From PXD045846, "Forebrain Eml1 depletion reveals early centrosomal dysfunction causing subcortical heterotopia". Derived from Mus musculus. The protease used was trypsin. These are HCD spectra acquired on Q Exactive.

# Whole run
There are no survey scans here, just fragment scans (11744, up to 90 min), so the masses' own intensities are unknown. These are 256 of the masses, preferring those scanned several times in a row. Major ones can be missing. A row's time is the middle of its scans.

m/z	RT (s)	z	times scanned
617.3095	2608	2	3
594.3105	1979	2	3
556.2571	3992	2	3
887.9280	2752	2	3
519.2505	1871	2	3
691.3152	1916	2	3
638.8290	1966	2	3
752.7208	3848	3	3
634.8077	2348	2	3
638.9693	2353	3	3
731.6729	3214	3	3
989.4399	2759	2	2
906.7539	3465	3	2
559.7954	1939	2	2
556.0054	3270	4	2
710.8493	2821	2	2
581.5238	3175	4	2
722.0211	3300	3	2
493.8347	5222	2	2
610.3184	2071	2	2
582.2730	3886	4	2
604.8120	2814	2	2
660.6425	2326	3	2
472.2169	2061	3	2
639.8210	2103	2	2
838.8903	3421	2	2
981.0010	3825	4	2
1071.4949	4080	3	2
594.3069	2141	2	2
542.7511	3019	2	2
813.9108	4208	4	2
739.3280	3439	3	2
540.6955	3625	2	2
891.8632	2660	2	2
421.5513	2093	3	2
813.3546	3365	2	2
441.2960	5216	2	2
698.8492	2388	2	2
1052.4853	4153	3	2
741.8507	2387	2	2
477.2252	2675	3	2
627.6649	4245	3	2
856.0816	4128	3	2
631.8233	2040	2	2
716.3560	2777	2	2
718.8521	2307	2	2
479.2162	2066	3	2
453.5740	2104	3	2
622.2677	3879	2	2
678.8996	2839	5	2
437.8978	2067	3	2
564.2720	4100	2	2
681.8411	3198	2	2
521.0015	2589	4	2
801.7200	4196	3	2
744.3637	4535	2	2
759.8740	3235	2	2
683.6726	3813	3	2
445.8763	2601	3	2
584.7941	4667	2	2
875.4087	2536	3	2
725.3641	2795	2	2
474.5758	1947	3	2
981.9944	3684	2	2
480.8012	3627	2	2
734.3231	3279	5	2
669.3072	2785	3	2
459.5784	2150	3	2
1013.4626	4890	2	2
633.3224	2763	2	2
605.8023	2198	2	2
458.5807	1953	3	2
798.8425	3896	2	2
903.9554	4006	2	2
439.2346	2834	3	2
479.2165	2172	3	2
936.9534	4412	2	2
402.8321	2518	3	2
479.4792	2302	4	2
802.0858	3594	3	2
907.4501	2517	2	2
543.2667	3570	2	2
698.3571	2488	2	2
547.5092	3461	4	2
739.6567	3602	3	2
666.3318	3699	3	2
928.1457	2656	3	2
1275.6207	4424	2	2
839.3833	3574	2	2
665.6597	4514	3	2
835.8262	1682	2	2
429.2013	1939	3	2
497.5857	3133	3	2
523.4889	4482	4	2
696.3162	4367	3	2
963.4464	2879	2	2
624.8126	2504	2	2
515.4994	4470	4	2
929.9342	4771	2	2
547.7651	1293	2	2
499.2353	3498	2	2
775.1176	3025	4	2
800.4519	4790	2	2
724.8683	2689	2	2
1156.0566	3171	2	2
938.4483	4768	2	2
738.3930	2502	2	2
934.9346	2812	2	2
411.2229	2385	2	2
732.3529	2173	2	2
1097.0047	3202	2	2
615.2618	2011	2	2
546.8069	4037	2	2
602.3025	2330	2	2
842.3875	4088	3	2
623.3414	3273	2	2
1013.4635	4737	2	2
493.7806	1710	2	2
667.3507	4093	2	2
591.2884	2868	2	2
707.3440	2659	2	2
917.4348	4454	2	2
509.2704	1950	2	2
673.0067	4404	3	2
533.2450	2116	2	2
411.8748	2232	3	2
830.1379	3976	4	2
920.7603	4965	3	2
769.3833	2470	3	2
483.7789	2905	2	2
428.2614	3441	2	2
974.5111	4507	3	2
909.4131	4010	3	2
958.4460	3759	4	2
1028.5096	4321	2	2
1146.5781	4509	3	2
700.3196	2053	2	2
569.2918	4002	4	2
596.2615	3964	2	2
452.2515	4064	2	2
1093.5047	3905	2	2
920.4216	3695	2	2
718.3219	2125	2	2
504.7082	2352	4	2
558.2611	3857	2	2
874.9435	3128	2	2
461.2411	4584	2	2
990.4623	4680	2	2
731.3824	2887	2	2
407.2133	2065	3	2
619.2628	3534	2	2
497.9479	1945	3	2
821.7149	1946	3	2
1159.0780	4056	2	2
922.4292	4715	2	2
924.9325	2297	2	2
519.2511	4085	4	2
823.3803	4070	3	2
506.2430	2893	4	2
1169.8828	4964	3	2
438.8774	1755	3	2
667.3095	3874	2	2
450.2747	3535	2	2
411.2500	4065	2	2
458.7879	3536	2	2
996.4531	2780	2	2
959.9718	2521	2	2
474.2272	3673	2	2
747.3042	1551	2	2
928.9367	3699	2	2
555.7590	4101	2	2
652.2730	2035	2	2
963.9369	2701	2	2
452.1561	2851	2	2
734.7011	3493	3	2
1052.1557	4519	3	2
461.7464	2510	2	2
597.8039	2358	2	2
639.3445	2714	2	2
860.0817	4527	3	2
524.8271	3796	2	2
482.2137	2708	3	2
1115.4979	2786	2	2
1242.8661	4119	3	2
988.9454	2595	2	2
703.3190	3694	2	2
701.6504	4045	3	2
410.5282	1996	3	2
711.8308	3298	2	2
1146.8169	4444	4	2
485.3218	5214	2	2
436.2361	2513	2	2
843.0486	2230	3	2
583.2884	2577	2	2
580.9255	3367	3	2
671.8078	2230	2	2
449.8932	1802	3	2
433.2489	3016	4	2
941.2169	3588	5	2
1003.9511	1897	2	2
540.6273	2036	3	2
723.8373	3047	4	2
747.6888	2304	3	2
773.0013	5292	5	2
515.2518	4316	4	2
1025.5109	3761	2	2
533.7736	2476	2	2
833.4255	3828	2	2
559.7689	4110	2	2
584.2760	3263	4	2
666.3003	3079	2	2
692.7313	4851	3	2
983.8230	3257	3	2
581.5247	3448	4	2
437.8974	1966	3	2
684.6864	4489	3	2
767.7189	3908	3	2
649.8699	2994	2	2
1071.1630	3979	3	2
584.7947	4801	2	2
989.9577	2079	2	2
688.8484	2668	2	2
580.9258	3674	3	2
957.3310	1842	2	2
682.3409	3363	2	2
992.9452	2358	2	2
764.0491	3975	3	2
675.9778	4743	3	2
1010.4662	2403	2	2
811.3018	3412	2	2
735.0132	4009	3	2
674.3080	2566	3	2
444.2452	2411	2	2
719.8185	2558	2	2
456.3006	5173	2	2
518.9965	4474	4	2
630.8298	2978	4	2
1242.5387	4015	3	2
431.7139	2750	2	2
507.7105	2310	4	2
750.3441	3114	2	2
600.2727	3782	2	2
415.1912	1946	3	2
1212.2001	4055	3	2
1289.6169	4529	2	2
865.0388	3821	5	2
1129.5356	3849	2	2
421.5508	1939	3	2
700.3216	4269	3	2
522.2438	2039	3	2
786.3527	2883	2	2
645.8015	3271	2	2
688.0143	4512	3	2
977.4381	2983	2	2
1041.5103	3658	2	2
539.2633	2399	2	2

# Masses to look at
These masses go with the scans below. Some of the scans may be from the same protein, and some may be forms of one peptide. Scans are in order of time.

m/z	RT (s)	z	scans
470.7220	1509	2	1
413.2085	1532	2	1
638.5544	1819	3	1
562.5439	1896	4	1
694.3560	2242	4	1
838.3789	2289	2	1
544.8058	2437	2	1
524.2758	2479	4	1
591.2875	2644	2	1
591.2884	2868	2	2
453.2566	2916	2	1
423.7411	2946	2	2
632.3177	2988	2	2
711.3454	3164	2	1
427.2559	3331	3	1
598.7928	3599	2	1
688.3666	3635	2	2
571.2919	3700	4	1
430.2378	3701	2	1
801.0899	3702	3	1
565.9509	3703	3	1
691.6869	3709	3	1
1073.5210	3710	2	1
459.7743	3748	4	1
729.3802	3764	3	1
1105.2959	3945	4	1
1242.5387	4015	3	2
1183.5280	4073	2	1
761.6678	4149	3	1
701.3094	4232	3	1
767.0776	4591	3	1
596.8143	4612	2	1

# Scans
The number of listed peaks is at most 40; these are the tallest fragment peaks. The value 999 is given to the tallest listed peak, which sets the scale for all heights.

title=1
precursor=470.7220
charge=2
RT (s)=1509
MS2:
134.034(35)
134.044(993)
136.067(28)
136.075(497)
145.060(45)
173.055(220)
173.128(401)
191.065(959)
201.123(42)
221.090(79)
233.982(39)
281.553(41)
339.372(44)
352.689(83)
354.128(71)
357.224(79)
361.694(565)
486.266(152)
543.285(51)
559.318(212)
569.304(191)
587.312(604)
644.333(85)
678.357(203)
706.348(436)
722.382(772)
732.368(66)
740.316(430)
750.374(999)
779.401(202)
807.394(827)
Suggested sequence: SLRTEYGD
How sure: strong, 95%
Next best: none
From: Delta-1-pyrroline-5-carboxylate synthase (Aldh18a1, Q9Z110)
Fragment matches:
134.044  y1
191.065  y2
354.128  y3
740.316  y6
201.123  b2
357.224  b3
587.312  b5
750.374  b6
807.394  b7
173.055  y2-H2O
569.304  b5-H2O
732.368  b6-H2O
173.128  a2
559.318  a5
722.382  a6
779.401  a7
221.090  int. YG
136.075  Y immonium

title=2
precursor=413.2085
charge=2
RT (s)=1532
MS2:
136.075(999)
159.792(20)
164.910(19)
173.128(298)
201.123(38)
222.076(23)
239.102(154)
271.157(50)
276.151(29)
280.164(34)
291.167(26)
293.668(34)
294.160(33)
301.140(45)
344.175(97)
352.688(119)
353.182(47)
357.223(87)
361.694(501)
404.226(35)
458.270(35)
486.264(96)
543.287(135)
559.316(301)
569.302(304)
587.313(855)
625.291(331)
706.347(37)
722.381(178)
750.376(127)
Compared with scan 1, the neutral mass is about 115.03 Da lighter. Shared peaks include that scan's b2, b3, b5 and b6. Moved by the same mass: that scan's y3 to 239.102 (y2 here), y6 to 625.291 (y5 here).
Suggested sequence: SLRTEYG
How sure: strong, 95%
Next best: none
From: Delta-1-pyrroline-5-carboxylate synthase (Aldh18a1, Q9Z110)
Fragment matches:
239.102  y2
625.291  y5
201.123  b2
357.223  b3
458.270  b4
587.313  b5
294.160  b5++
750.376  b6
569.302  b5-H2O
173.128  a2
559.316  a5
722.381  a6
136.075  Y immonium

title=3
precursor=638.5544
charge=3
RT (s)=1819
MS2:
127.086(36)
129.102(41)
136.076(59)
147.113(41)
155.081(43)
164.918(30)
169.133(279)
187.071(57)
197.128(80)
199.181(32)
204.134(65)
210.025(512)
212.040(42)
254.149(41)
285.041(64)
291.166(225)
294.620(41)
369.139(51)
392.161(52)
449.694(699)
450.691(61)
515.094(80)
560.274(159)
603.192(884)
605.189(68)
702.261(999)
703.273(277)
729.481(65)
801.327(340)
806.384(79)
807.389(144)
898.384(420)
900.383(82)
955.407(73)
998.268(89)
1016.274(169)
Suggested sequence: no reliable match

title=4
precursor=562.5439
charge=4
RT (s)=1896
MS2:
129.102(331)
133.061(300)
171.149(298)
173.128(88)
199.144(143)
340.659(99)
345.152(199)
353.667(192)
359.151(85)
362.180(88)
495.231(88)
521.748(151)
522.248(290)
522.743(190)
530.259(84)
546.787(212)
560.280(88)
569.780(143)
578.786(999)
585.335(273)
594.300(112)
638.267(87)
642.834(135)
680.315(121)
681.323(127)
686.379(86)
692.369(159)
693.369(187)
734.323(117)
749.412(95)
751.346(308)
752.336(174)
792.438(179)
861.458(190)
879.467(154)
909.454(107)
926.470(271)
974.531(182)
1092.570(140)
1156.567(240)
Suggested sequence: INHSNNAIVKPPEM(ox)TPQAAAK
How sure: strong, 90%
Next best: none
From: Isoform 2 of Splicing regulatory glutamine/lysine-rich protein 1 (Srek1, Q8BZX4-2) (or a close relative)
Fragment matches:
585.335  y6
686.379  y7
530.259  y10++
1156.567  y11
578.786  y11++
642.834  y12++
692.369  y13++
680.315  b6
340.659  b6++
751.346  b7
129.102  y1-H2O
521.748  y10-NH3++
1092.570  y11-CH4SO
546.787  y11-CH4SO++
569.780  y11-H2O++
734.323  b7-NH3

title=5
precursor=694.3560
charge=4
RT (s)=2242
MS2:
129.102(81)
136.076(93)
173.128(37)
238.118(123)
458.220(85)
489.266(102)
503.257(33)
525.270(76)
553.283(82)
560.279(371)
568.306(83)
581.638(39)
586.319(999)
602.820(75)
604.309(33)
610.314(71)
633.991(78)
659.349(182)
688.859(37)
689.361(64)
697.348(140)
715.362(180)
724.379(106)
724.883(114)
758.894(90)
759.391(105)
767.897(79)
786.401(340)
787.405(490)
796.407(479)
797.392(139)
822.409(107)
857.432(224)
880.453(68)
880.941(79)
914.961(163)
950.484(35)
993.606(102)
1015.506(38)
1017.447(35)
Suggested sequence: KAVEPSEVQHVTAASGPASAAAEPPSTGK
How sure: strong, 90%
Next best: none
From: Serine/Arginine-related protein 53 (Rsrc1, Q9DBU6)
Fragment matches:
489.266  y5
586.319  y6
715.362  y7
786.401  y8
857.432  y9
1015.506  y11
553.283  b10++
602.820  b11++
688.859  b13++
724.379  b14++
767.897  b15++
796.407  b16++
880.453  b18++
129.102  y1-H2O
568.306  y6-H2O
697.348  y7-H2O
758.894  b15-H2O++
787.405  b16-H2O++
914.961  b19-H2O++
724.883  b14++ iso1
759.391  b15-H2O++ iso1

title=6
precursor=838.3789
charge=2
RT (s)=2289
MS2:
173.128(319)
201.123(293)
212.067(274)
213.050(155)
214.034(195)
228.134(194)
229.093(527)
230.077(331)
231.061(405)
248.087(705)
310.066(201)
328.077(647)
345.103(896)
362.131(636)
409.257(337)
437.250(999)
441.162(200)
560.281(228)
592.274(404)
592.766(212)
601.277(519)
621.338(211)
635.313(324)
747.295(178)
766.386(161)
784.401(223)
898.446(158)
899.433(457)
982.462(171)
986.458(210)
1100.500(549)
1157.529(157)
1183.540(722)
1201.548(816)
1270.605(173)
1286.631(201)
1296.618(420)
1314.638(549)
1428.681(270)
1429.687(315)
Suggested sequence: no reliable match

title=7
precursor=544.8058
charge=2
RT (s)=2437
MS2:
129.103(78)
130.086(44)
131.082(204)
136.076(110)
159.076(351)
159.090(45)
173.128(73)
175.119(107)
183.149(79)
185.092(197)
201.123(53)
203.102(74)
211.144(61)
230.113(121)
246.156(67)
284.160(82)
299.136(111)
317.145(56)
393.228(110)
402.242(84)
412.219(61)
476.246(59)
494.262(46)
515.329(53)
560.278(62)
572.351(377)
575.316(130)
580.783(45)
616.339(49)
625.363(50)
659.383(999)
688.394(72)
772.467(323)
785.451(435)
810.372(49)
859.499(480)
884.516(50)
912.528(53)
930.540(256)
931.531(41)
Suggested sequence: ASASVSALIGGR
How sure: very strong, 99%
Next best: none
From: a variant or close relative of Adapter molecule crk (Crk, Q64010)
Fragment matches:
175.119  y1
402.242  y4
515.329  y5
772.467  y8
859.499  y9
930.540  y10
159.076  b2
230.113  b3
317.145  b4
912.528  y10-H2O
299.136  b4-H2O
131.082  a2

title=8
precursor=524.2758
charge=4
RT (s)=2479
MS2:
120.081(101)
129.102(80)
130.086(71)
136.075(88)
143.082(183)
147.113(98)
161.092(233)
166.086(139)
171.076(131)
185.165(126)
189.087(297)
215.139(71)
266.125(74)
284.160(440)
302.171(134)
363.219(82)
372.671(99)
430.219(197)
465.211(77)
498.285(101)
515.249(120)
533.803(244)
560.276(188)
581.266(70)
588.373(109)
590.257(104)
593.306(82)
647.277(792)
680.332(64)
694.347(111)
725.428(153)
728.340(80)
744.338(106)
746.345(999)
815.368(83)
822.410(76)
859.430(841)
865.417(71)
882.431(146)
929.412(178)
Suggested sequence: IM(ox)RPDDANVAGNVHGGTILK
How sure: strong, 90%
Next best: none
From: Cytosolic acyl coenzyme A thioester hydrolase (Acot7, Q91V12)
Fragment matches:
147.113  y1
588.373  y6
725.428  y7
363.219  y7++
498.285  y10++
533.803  y11++
744.338  b6
372.671  b6++
815.368  b7
929.412  b8
465.211  b8++
129.102  y1-H2O
130.086  y1-NH3
680.332  b6-CH4SO
865.417  b8-CH4SO

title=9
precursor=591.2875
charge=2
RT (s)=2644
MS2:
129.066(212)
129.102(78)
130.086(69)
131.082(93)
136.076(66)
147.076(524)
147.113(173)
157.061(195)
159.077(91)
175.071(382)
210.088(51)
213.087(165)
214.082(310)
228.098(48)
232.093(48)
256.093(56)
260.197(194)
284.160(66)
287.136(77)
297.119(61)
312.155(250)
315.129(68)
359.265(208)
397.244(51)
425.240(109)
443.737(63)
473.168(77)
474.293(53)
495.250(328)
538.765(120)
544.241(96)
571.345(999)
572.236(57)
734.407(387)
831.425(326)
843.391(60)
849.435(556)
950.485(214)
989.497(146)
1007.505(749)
Suggested sequence: SSGTS(fo)YPDVLK
How sure: strong, 90%
Next best: none
From: Serine protease 1 (PRSS1, P00760, Bos taurus), a common contaminant
Fragment matches:
147.113  y1
260.197  y2
359.265  y3
474.293  y4
571.345  y5
734.407  y6
849.435  y7
950.485  y8
1007.505  y9
175.071  b2
232.093  b3
129.102  y1-H2O
130.086  y1-NH3
831.425  y7-H2O
989.497  y9-H2O
495.250  y9-H2O++
538.765  y10-H2O++
157.061  b2-H2O
214.082  b3-H2O
315.129  b4-H2O
147.076  a2
131.082  int. GT-CO
159.077  int. GT
213.087  int. PD
312.155  int. PDV
425.240  int. PDVL
136.076  Y immonium

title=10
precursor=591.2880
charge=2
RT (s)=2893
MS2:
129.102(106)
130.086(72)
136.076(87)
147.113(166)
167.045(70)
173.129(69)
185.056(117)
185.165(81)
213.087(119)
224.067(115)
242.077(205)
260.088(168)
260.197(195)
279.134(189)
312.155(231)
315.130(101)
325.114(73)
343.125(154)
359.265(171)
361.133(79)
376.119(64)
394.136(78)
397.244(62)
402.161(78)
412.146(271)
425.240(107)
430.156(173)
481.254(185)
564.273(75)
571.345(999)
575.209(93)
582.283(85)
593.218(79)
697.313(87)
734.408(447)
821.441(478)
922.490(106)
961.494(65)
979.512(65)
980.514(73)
The same precursor as scan 9, but 4 min later. A modification may sit on another residue here, which would move the fragments between the two sites. Shared peaks include scan 9's y1, y2, y3, y5 and y6.
Suggested sequence: (fo)-SSGTSYPDVLK
How sure: weak, 55%
Next best: SS(fo)GTSYPDVLK - very weak, 15%; S(fo)SGTSYPDVLK - very weak, 15%
Positional isomers that this scan does not fully resolve.
From: Serine protease 1 (PRSS1, P00760, Bos taurus), a common contaminant
Fragment matches, assuming the first:
147.113  y1
260.197  y2
359.265  y3
571.345  y5
734.408  y6
821.441  y7
922.490  y8
979.512  y9
260.088  b3
361.133  b4
129.102  y1-H2O
130.086  y1-NH3
961.494  y9-H2O
481.254  y9-H2O++
185.056  b2-H2O
242.077  b3-H2O
343.125  b4-H2O
430.156  b5-H2O
593.218  b6-H2O
582.283  parent-H2O++
213.087  int. PD
312.155  int. PDV
425.240  int. PDVL
136.076  Y immonium
980.514  y9 iso1

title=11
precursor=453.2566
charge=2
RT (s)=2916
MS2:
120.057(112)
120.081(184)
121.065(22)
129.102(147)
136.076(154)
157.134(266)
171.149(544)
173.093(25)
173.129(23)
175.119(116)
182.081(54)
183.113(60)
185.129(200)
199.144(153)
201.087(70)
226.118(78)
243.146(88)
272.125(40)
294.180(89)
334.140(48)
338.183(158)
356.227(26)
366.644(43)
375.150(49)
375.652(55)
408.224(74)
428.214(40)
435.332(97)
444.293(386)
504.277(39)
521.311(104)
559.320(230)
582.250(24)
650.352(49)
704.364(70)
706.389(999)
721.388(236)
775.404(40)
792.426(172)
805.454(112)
Suggested sequence: LAAELNKF
How sure: very strong, 99%
Next best: none
From: Propionyl-CoA carboxylase alpha chain, mitochondrial (Pcca, Q91ZA3)
Fragment matches:
294.180  y2
408.224  y3
521.311  y4
650.352  y5
721.388  y6
792.426  y7
185.129  b2
704.364  y6-NH3
775.404  y7-NH3
157.134  a2
272.125  int. AAE
356.227  int. LNK
428.214  int. AELN
120.081  F immonium

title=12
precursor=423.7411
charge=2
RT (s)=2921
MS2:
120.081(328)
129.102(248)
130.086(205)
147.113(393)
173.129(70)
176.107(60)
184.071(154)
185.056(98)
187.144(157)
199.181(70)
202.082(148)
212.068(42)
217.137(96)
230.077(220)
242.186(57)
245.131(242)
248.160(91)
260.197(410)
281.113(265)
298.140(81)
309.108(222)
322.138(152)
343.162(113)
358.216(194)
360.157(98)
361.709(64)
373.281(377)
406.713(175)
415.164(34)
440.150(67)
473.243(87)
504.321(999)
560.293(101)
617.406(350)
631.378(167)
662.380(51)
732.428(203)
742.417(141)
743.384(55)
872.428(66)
Suggested sequence: NDIMLIK
How sure: strong, 95%
Next best: none
From: Serine protease 1 (PRSS1, P00760, Bos taurus) (or a close relative), a common contaminant
Fragment matches:
147.113  y1
260.197  y2
373.281  y3
504.321  y4
617.406  y5
732.428  y6
230.077  b2
343.162  b3
129.102  y1-H2O
130.086  y1-NH3
242.186  y2-H2O
212.068  b2-H2O
202.082  a2
217.137  int. IM-CO
245.131  int. IM
358.216  int. IML
360.157  int. DIM
473.243  int. DIML

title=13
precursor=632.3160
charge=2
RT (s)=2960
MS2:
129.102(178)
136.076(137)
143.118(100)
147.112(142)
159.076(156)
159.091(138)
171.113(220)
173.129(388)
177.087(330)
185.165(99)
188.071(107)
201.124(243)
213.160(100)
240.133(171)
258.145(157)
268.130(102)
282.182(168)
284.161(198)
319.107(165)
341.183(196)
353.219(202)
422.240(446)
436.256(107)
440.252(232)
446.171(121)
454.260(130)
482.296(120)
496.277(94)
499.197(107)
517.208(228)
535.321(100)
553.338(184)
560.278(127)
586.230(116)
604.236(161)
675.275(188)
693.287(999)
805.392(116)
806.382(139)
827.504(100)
Suggested sequence: VASISLPTSC(cam)ASA
How sure: strong, 90%
Next best: none
From: Serine protease 1 (PRSS1, P00760, Bos taurus), a common contaminant
Fragment matches:
177.087  y2
693.287  y7
171.113  b2
258.145  b3
159.076  y2-H2O
675.275  y7-H2O
240.133  b3-H2O
353.219  b4-H2O
440.252  b5-H2O
553.338  b6-H2O
143.118  a2
173.129  int. SI-CO
201.124  int. SI
319.107  int. SC(cam)A
446.171  int. PTSC(cam)
517.208  int. PTSC(cam)A
604.236  int. PTSC(cam)AS

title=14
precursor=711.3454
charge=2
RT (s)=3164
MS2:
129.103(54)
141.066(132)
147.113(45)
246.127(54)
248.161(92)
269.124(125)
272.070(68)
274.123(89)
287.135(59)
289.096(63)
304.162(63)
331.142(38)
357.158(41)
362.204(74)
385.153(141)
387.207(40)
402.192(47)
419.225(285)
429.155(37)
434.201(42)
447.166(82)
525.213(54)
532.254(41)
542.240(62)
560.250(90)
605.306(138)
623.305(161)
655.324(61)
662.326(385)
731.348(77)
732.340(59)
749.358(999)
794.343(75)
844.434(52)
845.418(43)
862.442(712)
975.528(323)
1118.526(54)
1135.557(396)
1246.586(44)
Suggested sequence: GTQC(cam)LISGWGNTK
How sure: very strong, 99%
Next best: none
From: Serine protease 1 (PRSS1, P00760, Bos taurus), a common contaminant
Fragment matches:
147.113  y1
248.161  y2
362.204  y3
419.225  y4
605.306  y5
662.326  y6
749.358  y7
862.442  y8
975.528  y9
1135.557  y10
287.135  b3
447.166  b4
560.250  b5
129.103  y1-H2O
731.348  y7-H2O
844.434  y8-H2O
845.418  y8-NH3
1118.526  y10-NH3
1246.586  y11-NH3
623.305  y11-H2O++
141.066  b2-H2O
269.124  b3-H2O
429.155  b4-H2O
542.240  b5-H2O
655.324  b6-H2O
532.254  a5
246.127  int. C(cam)L-CO
274.123  int. C(cam)L
289.096  int. QC(cam)
331.142  int. SGW
387.207  int. C(cam)LI

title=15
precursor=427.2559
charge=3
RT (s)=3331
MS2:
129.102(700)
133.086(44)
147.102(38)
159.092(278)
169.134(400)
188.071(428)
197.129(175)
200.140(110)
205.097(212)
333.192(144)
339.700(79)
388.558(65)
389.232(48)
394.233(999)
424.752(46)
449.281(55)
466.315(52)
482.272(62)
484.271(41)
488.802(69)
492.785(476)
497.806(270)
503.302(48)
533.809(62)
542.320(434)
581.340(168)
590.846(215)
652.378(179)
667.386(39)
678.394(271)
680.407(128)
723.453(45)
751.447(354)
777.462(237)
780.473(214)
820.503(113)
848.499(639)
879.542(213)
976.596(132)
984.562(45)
Suggested sequence: VPVIRPDVAKW
How sure: strong, 95%
Next best: none
From: Propionyl-CoA carboxylase alpha chain, mitochondrial (Pcca, Q91ZA3)
Fragment matches:
205.097  y1
333.192  y2
503.302  y4
984.562  y8
492.785  y8++
542.320  y9++
590.846  y10++
394.233  y10+++
197.129  b2
777.462  b7
389.232  b7++
484.271  y8-NH3++
533.809  y9-NH3++
169.134  a2
466.315  int. PVIR
482.272  int. IRPD
678.394  int. PVIRPD
159.092  W immonium

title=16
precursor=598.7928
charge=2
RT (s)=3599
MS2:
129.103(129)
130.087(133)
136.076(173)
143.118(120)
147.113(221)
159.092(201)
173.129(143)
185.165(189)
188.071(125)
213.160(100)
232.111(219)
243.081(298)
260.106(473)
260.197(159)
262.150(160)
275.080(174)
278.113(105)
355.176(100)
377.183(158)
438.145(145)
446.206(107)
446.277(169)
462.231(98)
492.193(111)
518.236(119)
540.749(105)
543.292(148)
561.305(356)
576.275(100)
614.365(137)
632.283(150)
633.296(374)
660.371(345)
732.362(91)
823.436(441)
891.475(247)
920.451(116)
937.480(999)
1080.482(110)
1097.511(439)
Suggested sequence: VC(cam)NYVS(fo)WIK
How sure: strong, 90%
Next best: none
From: Serine protease 1 (PRSS1, P00760, Bos taurus), a common contaminant
Fragment matches:
147.113  y1
260.197  y2
446.277  y3
561.305  y4
660.371  y5
823.436  y6
937.480  y7
1097.511  y8
260.106  b2
129.103  y1-H2O
130.087  y1-NH3
543.292  y4-H2O
920.451  y7-NH3
1080.482  y8-NH3
540.749  y8-NH3++
232.111  a2
275.080  int. C(cam)N
278.113  int. NY
377.183  int. NYV
438.145  int. C(cam)NY
136.076  Y immonium
159.092  W immonium

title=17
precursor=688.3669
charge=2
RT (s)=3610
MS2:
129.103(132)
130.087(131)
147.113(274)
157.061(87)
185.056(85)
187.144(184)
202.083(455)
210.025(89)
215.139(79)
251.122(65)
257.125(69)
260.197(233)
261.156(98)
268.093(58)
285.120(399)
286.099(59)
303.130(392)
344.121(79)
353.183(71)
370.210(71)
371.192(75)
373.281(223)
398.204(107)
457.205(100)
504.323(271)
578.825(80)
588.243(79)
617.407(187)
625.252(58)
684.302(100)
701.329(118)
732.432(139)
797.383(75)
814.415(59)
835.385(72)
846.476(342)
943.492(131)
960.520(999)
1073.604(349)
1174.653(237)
Compared with scan 12, the neutral mass is about 529.25 Da heavier. The peaks in common include that scan's y1, y2, y3, y4, y5 and y6.
Suggested sequence: SNTLNNDIMLIK
How sure: very strong, 99%
Next best: none
From: Serine protease 1 (PRSS1, P00760, Bos taurus), a common contaminant
Fragment matches:
147.113  y1
260.197  y2
373.281  y3
504.323  y4
617.407  y5
732.432  y6
846.476  y7
960.520  y8
1073.604  y9
1174.653  y10
202.083  b2
303.130  b3
129.103  y1-H2O
130.087  y1-NH3
943.492  y8-NH3
578.825  y10-H2O++
185.056  b2-NH3
285.120  b3-H2O
398.204  b4-H2O
187.144  int. TL-CO
215.139  int. TL
344.121  int. NND
457.205  int. LNND

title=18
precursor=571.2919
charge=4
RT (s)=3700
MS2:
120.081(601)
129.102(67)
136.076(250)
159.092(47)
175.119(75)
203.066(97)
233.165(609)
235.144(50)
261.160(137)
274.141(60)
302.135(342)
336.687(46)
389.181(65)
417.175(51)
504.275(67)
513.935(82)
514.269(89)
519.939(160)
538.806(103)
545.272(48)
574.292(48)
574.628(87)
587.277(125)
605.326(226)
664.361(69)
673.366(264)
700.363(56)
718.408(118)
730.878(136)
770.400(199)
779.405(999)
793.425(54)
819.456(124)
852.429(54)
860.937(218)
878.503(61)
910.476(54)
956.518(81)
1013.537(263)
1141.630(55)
Suggested sequence: FLSDVYPDGFKGHTLTLSER
How sure: very strong, 99%
Next best: none
From: Propionyl-CoA carboxylase alpha chain, mitochondrial (Pcca, Q91ZA3)
Fragment matches:
175.119  y1
504.275  y4
605.326  y5
718.408  y6
819.456  y7
956.518  y8
1013.537  y9
1141.630  y10
673.366  y12++
730.878  y13++
779.405  y14++
519.939  y14+++
860.937  y15++
574.292  y15+++
910.476  y16++
261.160  b2
664.361  y12-H2O++
770.400  y14-H2O++
852.429  y15-NH3++
233.165  a2
203.066  int. SD
302.135  int. SDV
417.175  int. PDGF
545.272  int. PDGFK
120.081  F immonium
136.076  Y immonium
574.628  y15+++ iso1

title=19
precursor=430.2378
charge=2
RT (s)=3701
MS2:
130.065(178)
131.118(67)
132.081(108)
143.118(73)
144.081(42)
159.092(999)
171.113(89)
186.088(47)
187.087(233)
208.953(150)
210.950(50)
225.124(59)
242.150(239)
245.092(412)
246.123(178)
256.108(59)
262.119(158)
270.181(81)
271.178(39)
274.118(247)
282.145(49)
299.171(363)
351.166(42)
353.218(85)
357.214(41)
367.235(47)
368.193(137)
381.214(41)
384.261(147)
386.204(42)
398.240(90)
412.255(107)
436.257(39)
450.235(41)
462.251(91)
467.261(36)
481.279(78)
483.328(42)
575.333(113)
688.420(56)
Suggested sequence: LQGIVSWG
How sure: strong, 85%
Next best: LQGLVSWG - very weak, 5%; IQGIVSWG - very weak, 5%
I/L variants: identical fragment masses.
From: Serine protease 1 (PRSS1, P00760, Bos taurus) (or a close relative), a common contaminant
Fragment matches, assuming the first:
262.119  y2
242.150  b2
299.171  b3
412.255  b4
225.124  b2-NH3
282.145  b3-NH3
271.178  a3
384.261  a4
270.181  int. GIV
357.214  int. GIVS
398.240  int. QGIV
159.092  W immonium

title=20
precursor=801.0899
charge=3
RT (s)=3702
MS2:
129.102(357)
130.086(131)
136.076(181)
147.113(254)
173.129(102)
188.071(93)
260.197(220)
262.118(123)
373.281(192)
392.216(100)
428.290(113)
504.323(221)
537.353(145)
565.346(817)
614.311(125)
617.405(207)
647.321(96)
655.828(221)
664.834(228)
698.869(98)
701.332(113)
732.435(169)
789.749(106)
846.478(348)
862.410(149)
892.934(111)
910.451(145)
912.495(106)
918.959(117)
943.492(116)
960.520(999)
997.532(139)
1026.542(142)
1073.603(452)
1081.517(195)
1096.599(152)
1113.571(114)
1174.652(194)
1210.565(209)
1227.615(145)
Against scan 17, the neutral mass is about 1025.53 Da heavier. The peaks in common include that scan's y3, y4, y5, y6, y7, y8, y9 and y10. Moved by the same mass: that scan's b2 to 1227.615 (b11 here).
Suggested sequence: KSIVHPSYNSNTLNNDIMLIK
How sure: very strong, 99%
Next best: none
From: Serine protease 1 (PRSS1, P00760, Bos taurus), a common contaminant
Fragment matches:
147.113  y1
260.197  y2
373.281  y3
504.323  y4
617.405  y5
732.435  y6
846.478  y7
960.520  y8
1073.603  y9
1174.652  y10
918.959  y16++
428.290  b4
565.346  b5
912.495  b8
1026.542  b9
1113.571  b10
1227.615  b11
614.311  b11++
664.834  b12++
892.934  b16++
129.102  y1-H2O
130.086  y1-NH3
943.492  y8-NH3
910.451  y16-NH3++
655.828  b12-H2O++
537.353  a5
136.076  Y immonium

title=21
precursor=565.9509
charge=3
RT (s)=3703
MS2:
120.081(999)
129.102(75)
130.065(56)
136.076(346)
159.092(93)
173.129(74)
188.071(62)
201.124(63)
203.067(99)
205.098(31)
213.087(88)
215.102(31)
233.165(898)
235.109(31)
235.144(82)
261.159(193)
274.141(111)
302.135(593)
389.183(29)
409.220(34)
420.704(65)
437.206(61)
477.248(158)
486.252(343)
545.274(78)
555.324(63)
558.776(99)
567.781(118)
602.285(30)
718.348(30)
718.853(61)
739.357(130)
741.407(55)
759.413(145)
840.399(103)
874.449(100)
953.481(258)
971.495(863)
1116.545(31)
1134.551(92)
Relative to scan 18, this peptide measures about 586.31 Da lighter. The peaks in common include that scan's b2. Moved by the same mass, divided by the ion's charge: scan 18's y10 to 555.324 (y5 here), y14++ to 486.252 (y9++ here), y15++ to 567.781 (y10++ here).
Suggested sequence: FLSDVYPDGFKGHTL
How sure: strong, 90%
Next best: none
From: Propionyl-CoA carboxylase alpha chain, mitochondrial (Pcca, Q91ZA3)
Fragment matches:
555.324  y5
759.413  y7
874.449  y8
971.495  y9
486.252  y9++
1134.551  y10
567.781  y10++
718.348  y13++
261.159  b2
409.220  y4-H2O
741.407  y7-H2O
953.481  y9-H2O
477.248  y9-H2O++
1116.545  y10-H2O
558.776  y10-H2O++
233.165  a2
173.129  int. LS-CO
201.124  int. LS
203.067  int. SD
205.098  int. GF
213.087  int. PD
215.102  int. DV
302.135  int. SDV
545.274  int. PDGFK
120.081  F immonium
136.076  Y immonium

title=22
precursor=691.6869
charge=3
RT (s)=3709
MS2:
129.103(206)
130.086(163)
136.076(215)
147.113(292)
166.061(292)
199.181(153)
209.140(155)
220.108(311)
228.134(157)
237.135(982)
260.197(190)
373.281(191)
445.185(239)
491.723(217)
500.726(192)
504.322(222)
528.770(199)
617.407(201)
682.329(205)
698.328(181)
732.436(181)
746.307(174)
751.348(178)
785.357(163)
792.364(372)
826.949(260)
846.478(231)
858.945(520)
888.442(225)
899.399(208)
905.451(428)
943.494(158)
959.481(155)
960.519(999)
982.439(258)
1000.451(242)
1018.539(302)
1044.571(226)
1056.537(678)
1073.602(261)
Against scan 20, the neutral mass is about 328.21 Da lighter. Shared peaks include scan 20's y2, y3, y4, y5, y6, y7, y8 and y9. Shifted by that mass, divided by the ion's charge: scan 20's b5 to 237.135 (b2 here), b9 to 698.328 (b6 here), b10 to 785.357 (b7 here), b11 to 899.399 (b8 here), b12++ to 500.726 (b9++ here).
Suggested sequence: VHPSYNSNTLNNDIMLIK
How sure: very strong, 99%
Next best: none
From: Serine protease 1 (PRSS1, P00760, Bos taurus), a common contaminant
Fragment matches:
147.113  y1
260.197  y2
373.281  y3
504.322  y4
617.407  y5
732.436  y6
846.478  y7
960.519  y8
1073.602  y9
237.135  b2
698.328  b6
785.357  b7
899.399  b8
1000.451  b9
500.726  b9++
129.103  y1-H2O
130.086  y1-NH3
943.494  y8-NH3
982.439  b9-H2O
491.723  b9-H2O++
209.140  a2
228.134  int. LN
136.076  Y immonium

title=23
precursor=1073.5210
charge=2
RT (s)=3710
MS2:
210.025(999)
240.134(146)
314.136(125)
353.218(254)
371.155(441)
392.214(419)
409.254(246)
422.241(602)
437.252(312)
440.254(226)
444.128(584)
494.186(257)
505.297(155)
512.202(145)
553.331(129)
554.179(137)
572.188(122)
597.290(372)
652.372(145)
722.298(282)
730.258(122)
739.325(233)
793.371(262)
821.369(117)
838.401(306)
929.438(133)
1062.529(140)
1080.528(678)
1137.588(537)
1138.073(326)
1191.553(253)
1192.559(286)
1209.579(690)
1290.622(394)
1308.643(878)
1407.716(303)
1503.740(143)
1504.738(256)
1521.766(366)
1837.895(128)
Suggested sequence: LGEDN(-nh3)INVVEGNEQFISASK
How sure: very weak, 35%
Next best: anything else - moderate, 65%
From: Serine protease 1 (PRSS1, P00760, Bos taurus), a common contaminant, if the peptide is right
Fragment matches:
392.214  y4
505.297  y5
652.372  y6
1080.528  y10
1209.579  y11
1308.643  y12
1407.716  y13
1521.766  y14
512.202  b5
739.325  b7
838.401  b8
1062.529  y10-H2O
1191.553  y11-H2O
1192.559  y11-NH3
1290.622  y12-H2O
1503.740  y14-H2O
1504.738  y14-NH3
494.186  b5-H2O
722.298  b7-NH3
821.369  b8-NH3

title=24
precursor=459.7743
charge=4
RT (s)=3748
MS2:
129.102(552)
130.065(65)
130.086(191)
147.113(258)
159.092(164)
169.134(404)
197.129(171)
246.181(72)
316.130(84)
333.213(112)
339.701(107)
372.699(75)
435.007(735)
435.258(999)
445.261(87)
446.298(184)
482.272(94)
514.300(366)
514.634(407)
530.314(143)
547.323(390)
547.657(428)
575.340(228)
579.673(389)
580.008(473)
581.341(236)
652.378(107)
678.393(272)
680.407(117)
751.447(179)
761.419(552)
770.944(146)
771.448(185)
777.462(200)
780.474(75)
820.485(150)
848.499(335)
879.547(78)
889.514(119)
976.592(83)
Against scan 15, the neutral mass is about 556.32 Da heavier. The peaks in common include scan 15's b2 and b7. Shifted by that mass, divided by the ion's charge: scan 15's y1 to 761.419 (y6 here), y2 to 889.514 (y7 here), y8++ to 770.944 (y13++ here), y9++ to 820.485 (y14++ here), y10+++ to 579.673 (y15+++ here).
Suggested sequence: VPVIRPDVAKWELSVK
How sure: very strong, 98%
Next best: none
From: Propionyl-CoA carboxylase alpha chain, mitochondrial (Pcca, Q91ZA3)
Fragment matches:
147.113  y1
246.181  y2
333.213  y3
446.298  y4
575.340  y5
761.419  y6
889.514  y7
445.261  y7++
530.314  y9++
770.944  y13++
514.300  y13+++
820.485  y14++
547.323  y14+++
579.673  y15+++
435.007  y15++++
197.129  b2
777.462  b7
129.102  y1-H2O
130.086  y1-NH3
372.699  y6-NH3++
169.134  a2
316.130  int. WE
482.272  int. IRPD
678.393  int. PVIRPD
159.092  W immonium
435.258  y15++++ iso1
514.634  y13+++ iso1
547.657  y14+++ iso1
580.008  y15+++ iso1
771.448  y13++ iso1

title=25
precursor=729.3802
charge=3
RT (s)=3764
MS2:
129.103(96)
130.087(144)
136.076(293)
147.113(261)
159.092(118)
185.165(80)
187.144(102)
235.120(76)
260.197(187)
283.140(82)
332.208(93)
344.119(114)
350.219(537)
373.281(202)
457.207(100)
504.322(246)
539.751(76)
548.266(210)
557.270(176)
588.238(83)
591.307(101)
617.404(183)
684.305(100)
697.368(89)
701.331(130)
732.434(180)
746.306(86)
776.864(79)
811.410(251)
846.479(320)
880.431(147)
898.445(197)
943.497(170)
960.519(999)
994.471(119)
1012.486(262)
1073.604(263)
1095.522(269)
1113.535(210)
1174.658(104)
Against scan 22, the neutral mass is about 113.08 Da heavier. The peaks in common include scan 22's y2, y3, y4, y5, y6, y7, y8 and y9. Moved by the same mass: that scan's b2 to 350.219 (b3 here), b6 to 811.410 (b7 here), b7 to 898.445 (b8 here), b8 to 1012.486 (b9 here), b9 to 1113.535 (b10 here).
Suggested sequence: IVHPSYNSNTLNNDIMLIK
How sure: very strong, 99%
Next best: none
From: Serine protease 1 (PRSS1, P00760, Bos taurus), a common contaminant
Fragment matches:
147.113  y1
260.197  y2
373.281  y3
187.144  y3++
504.322  y4
617.404  y5
732.434  y6
846.479  y7
960.519  y8
1073.604  y9
1174.658  y10
350.219  b3
697.368  b6
811.410  b7
898.445  b8
1012.486  b9
1113.535  b10
557.270  b10++
129.103  y1-H2O
130.087  y1-NH3
943.497  y8-NH3
332.208  b3-H2O
880.431  b8-H2O
994.471  b9-H2O
1095.522  b10-H2O
548.266  b10-H2O++
185.165  a2
235.120  int. HP
344.119  int. NND
457.207  int. LNND
136.076  Y immonium

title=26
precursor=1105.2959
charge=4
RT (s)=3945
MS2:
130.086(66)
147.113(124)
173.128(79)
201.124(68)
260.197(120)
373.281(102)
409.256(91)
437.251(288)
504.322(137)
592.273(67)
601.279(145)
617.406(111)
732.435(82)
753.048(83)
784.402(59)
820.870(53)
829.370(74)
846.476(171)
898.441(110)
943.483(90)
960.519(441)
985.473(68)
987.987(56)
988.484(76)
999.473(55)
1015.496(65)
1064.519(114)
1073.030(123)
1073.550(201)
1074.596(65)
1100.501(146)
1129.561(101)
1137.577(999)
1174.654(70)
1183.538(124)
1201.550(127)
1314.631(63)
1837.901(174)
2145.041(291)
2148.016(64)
Against scan 20, this peptide measures about 2016.91 Da heavier. Recurring here: that scan's y2, y3, y4, y5, y6, y7, y8 and y10.
Suggested sequence: LGEDNINVVEGNEQFISASKSIVHPSYNSN(deam)TLNNDIMLIK
How sure: weak, 50%
Next best: LGEDNINVVEGNEQFISASKSIVHPSYN(deam)SNTLNNDIMLIK - very weak, 35%; anything else - very weak, 15%
Positional isomers that this scan does not fully resolve.
From: Serine protease 1 (PRSS1, P00760, Bos taurus), a common contaminant
Fragment matches, assuming the first:
147.113  y1
260.197  y2
373.281  y3
504.322  y4
617.406  y5
732.435  y6
846.476  y7
960.519  y8
1174.654  y10
1837.901  y16
987.987  y17++
1137.577  y20++
2145.041  b20
1073.030  b20++
130.086  y1-NH3
1064.519  b20-NH3++
173.128  int. IS-CO
201.124  int. IS
437.251  int. SIVH
988.484  y17++ iso1

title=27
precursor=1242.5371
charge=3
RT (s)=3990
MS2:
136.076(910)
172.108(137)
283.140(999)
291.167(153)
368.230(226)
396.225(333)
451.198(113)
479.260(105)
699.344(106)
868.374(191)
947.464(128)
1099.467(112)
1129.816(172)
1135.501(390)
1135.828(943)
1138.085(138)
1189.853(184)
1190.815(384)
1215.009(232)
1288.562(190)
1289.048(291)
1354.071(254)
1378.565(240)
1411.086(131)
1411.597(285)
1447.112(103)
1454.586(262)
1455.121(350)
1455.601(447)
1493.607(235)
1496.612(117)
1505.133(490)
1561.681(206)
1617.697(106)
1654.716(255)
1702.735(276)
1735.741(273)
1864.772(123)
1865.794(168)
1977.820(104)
Suggested sequence: none found

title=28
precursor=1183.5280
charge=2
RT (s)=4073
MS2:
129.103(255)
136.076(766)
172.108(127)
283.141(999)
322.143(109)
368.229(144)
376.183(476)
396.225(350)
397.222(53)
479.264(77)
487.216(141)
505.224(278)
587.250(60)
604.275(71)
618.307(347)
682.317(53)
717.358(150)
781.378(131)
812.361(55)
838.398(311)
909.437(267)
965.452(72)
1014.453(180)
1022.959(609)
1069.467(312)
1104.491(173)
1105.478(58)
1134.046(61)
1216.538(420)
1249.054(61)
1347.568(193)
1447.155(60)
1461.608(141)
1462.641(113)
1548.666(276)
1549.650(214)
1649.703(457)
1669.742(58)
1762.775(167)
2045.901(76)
Suggested sequence: SAYPGQITSNMFC(cam)AGYLEGGKD
How sure: very strong, 99%
Next best: none
From: Serine protease 1 (PRSS1, P00760, Bos taurus), a common contaminant
Fragment matches:
376.183  y4
505.224  y5
618.307  y6
781.378  y7
838.398  y8
909.437  y9
1069.467  y10
1216.538  y11
1347.568  y12
1461.608  y13
1548.666  y14
1649.703  y15
1762.775  y16
1022.959  y19++
1104.491  y20++
322.143  b3
604.275  b6
717.358  b7
487.216  y5-H2O
1014.453  y19-NH3++
587.250  b6-NH3
283.141  int. PGQ
396.225  int. PGQI
136.076  Y immonium

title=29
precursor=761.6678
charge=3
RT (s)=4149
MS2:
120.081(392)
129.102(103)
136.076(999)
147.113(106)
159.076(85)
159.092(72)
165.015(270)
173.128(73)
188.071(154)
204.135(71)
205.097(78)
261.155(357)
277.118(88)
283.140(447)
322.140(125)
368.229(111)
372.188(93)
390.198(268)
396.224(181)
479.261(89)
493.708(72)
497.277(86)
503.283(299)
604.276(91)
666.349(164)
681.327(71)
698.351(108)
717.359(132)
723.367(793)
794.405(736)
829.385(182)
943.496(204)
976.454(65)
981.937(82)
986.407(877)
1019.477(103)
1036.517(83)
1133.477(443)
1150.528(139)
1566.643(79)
Suggested sequence: not identified

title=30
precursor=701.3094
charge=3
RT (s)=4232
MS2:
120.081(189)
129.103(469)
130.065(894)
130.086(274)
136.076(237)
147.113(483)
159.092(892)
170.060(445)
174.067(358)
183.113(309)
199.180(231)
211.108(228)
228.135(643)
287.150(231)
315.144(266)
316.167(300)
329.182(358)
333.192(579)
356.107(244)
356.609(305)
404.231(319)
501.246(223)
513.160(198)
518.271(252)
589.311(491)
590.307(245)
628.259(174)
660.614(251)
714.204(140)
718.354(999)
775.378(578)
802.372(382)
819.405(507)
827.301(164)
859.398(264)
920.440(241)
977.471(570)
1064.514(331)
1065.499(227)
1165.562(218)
Suggested sequence: no confident match

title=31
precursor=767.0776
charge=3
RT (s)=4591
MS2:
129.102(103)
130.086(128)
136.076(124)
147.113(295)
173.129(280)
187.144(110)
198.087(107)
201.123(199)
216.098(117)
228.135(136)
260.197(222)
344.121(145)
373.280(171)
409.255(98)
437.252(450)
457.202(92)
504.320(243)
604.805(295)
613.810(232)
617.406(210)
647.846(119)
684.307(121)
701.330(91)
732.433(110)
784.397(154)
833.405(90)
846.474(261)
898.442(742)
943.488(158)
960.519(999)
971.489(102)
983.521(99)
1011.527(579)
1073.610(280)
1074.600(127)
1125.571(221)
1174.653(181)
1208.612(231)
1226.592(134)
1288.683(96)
Compared with scan 12, the neutral mass is about 1452.74 Da heavier. Recurring here: that scan's y1, y2, y3, y4, y5 and y6.
Suggested sequence: SIVHPSYNLNTLNNDIMLIK
How sure: moderate, 75%
Next best: anything else - very weak, 25%
Fragment matches:
147.113  y1
260.197  y2
373.280  y3
187.144  y3++
504.320  y4
617.406  y5
732.433  y6
846.474  y7
960.519  y8
1073.610  y9
1174.653  y10
1288.683  y11
201.123  b2
437.252  b4
784.397  b7
898.442  b8
1011.527  b9
1125.571  b10
613.810  b11++
129.102  y1-H2O
130.086  y1-NH3
943.488  y8-NH3
1208.612  b11-H2O
604.805  b11-H2O++
833.405  b15-NH3++
173.129  a2
409.255  a4
198.087  int. NT-H2O
216.098  int. NT
228.135  int. NL
344.121  int. NND
457.202  int. LNND
136.076  Y immonium

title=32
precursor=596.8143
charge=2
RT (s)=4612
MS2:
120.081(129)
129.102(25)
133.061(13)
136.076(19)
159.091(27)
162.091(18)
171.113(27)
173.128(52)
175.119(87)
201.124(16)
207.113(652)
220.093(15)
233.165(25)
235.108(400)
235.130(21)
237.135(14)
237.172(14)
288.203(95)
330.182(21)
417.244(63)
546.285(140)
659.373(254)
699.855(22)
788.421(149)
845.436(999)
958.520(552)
Suggested sequence: SFLGEIEELR
How sure: very strong, 99%
Next best: none
From: Isoform 2 of Splicing regulatory glutamine/lysine-rich protein 1 (Srek1, Q8BZX4-2)
Fragment matches:
175.119  y1
288.203  y2
417.244  y3
546.285  y4
659.373  y5
788.421  y6
845.436  y7
958.520  y8
235.108  b2
330.182  b3-H2O
207.113  a2
171.113  int. LG
120.081  F immonium

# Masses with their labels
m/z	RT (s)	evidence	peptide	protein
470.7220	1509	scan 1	SLRTEYGD	Aldh18a1
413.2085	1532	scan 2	SLRTEYG	Aldh18a1
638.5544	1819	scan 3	not assigned	-
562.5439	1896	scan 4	INHSNNAIVKPPEM(ox)TPQAAAK	Srek1 (or a close relative)
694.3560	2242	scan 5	KAVEPSEVQHVTAASGPASAAAEPPSTGK	Rsrc1
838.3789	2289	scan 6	not assigned	-
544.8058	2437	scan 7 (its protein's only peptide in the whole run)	ASASVSALIGGR	a variant or close relative of Crk (rests on one peptide)
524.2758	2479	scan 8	IM(ox)RPDDANVAGNVHGGTILK	Acot7
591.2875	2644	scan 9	SSGTS(fo)YPDVLK	PRSS1 of Bos taurus, a contaminant
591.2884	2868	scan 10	(fo)-SSGTSYPDVLK (site uncertain)	PRSS1 of Bos taurus, a contaminant
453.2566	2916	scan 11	LAAELNKF	Pcca
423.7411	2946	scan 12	NDIMLIK	PRSS1 of Bos taurus (or a close relative), a contaminant
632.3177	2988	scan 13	VASISLPTSC(cam)ASA	PRSS1 of Bos taurus, a contaminant
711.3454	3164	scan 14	GTQC(cam)LISGWGNTK	PRSS1 of Bos taurus, a contaminant
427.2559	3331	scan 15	VPVIRPDVAKW	Pcca
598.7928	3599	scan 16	VC(cam)NYVS(fo)WIK	PRSS1 of Bos taurus, a contaminant
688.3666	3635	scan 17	SNTLNNDIMLIK	PRSS1 of Bos taurus, a contaminant
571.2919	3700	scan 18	FLSDVYPDGFKGHTLTLSER	Pcca
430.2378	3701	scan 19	LQGIVSWG	PRSS1 of Bos taurus (or a close relative), a contaminant
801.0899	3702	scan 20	KSIVHPSYNSNTLNNDIMLIK	PRSS1 of Bos taurus, a contaminant
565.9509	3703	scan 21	FLSDVYPDGFKGHTL	Pcca
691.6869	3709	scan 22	VHPSYNSNTLNNDIMLIK	PRSS1 of Bos taurus, a contaminant
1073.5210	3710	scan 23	LGEDN(-nh3)INVVEGNEQFISASK (only a guess)	PRSS1 of Bos taurus, a contaminant, if the peptide is right
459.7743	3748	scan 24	VPVIRPDVAKWELSVK	Pcca
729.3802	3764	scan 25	IVHPSYNSNTLNNDIMLIK	PRSS1 of Bos taurus, a contaminant
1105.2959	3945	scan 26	LGEDNINVVEGNEQFISASKSIVHPSYNSN(deam)TLNNDIMLIK (site uncertain)	PRSS1 of Bos taurus, a contaminant
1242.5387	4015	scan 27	not assigned	-
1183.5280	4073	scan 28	SAYPGQITSNMFC(cam)AGYLEGGKD	PRSS1 of Bos taurus, a contaminant
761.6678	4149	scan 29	not assigned	-
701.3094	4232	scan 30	not assigned	-
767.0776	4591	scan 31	SIVHPSYNLNTLNNDIMLIK (uncertain)	-
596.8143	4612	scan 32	SFLGEIEELR	Srek1

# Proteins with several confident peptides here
- Scans 1 and 2: 2 peptides of Delta-1-pyrroline-5-carboxylate synthase (Aldh18a1, Q9Z110). These scans cover residues 663-670 of its 795 residues.
- Scans 4 and 32: 2 peptides of Isoform 2 of Splicing regulatory glutamine/lysine-rich protein 1 (Srek1, Q8BZX4-2). These scans cover residues 40-49 and 256-276 of its 610 residues. 1 of the peptides could also come from a close relative.
- Scans 9, 10, 12, 13, 14, 16, 17, 19, 20, 22, 25, 26 and 28: 12 peptides of Serine protease 1 (PRSS1, P00760, Bos taurus), a common contaminant. These scans cover residues 73-112, 123-159, 173-194, 210-217 and 232-240 of its 246 residues. 2 of the peptides could also come from a close relative. Scan 23 may belong here too.
- Scans 11, 15, 18, 21 and 24: 5 peptides of Propionyl-CoA carboxylase alpha chain, mitochondrial (Pcca, Q91ZA3). These scans cover residues 499-518, 545-560 and 638-645 of its 724 residues.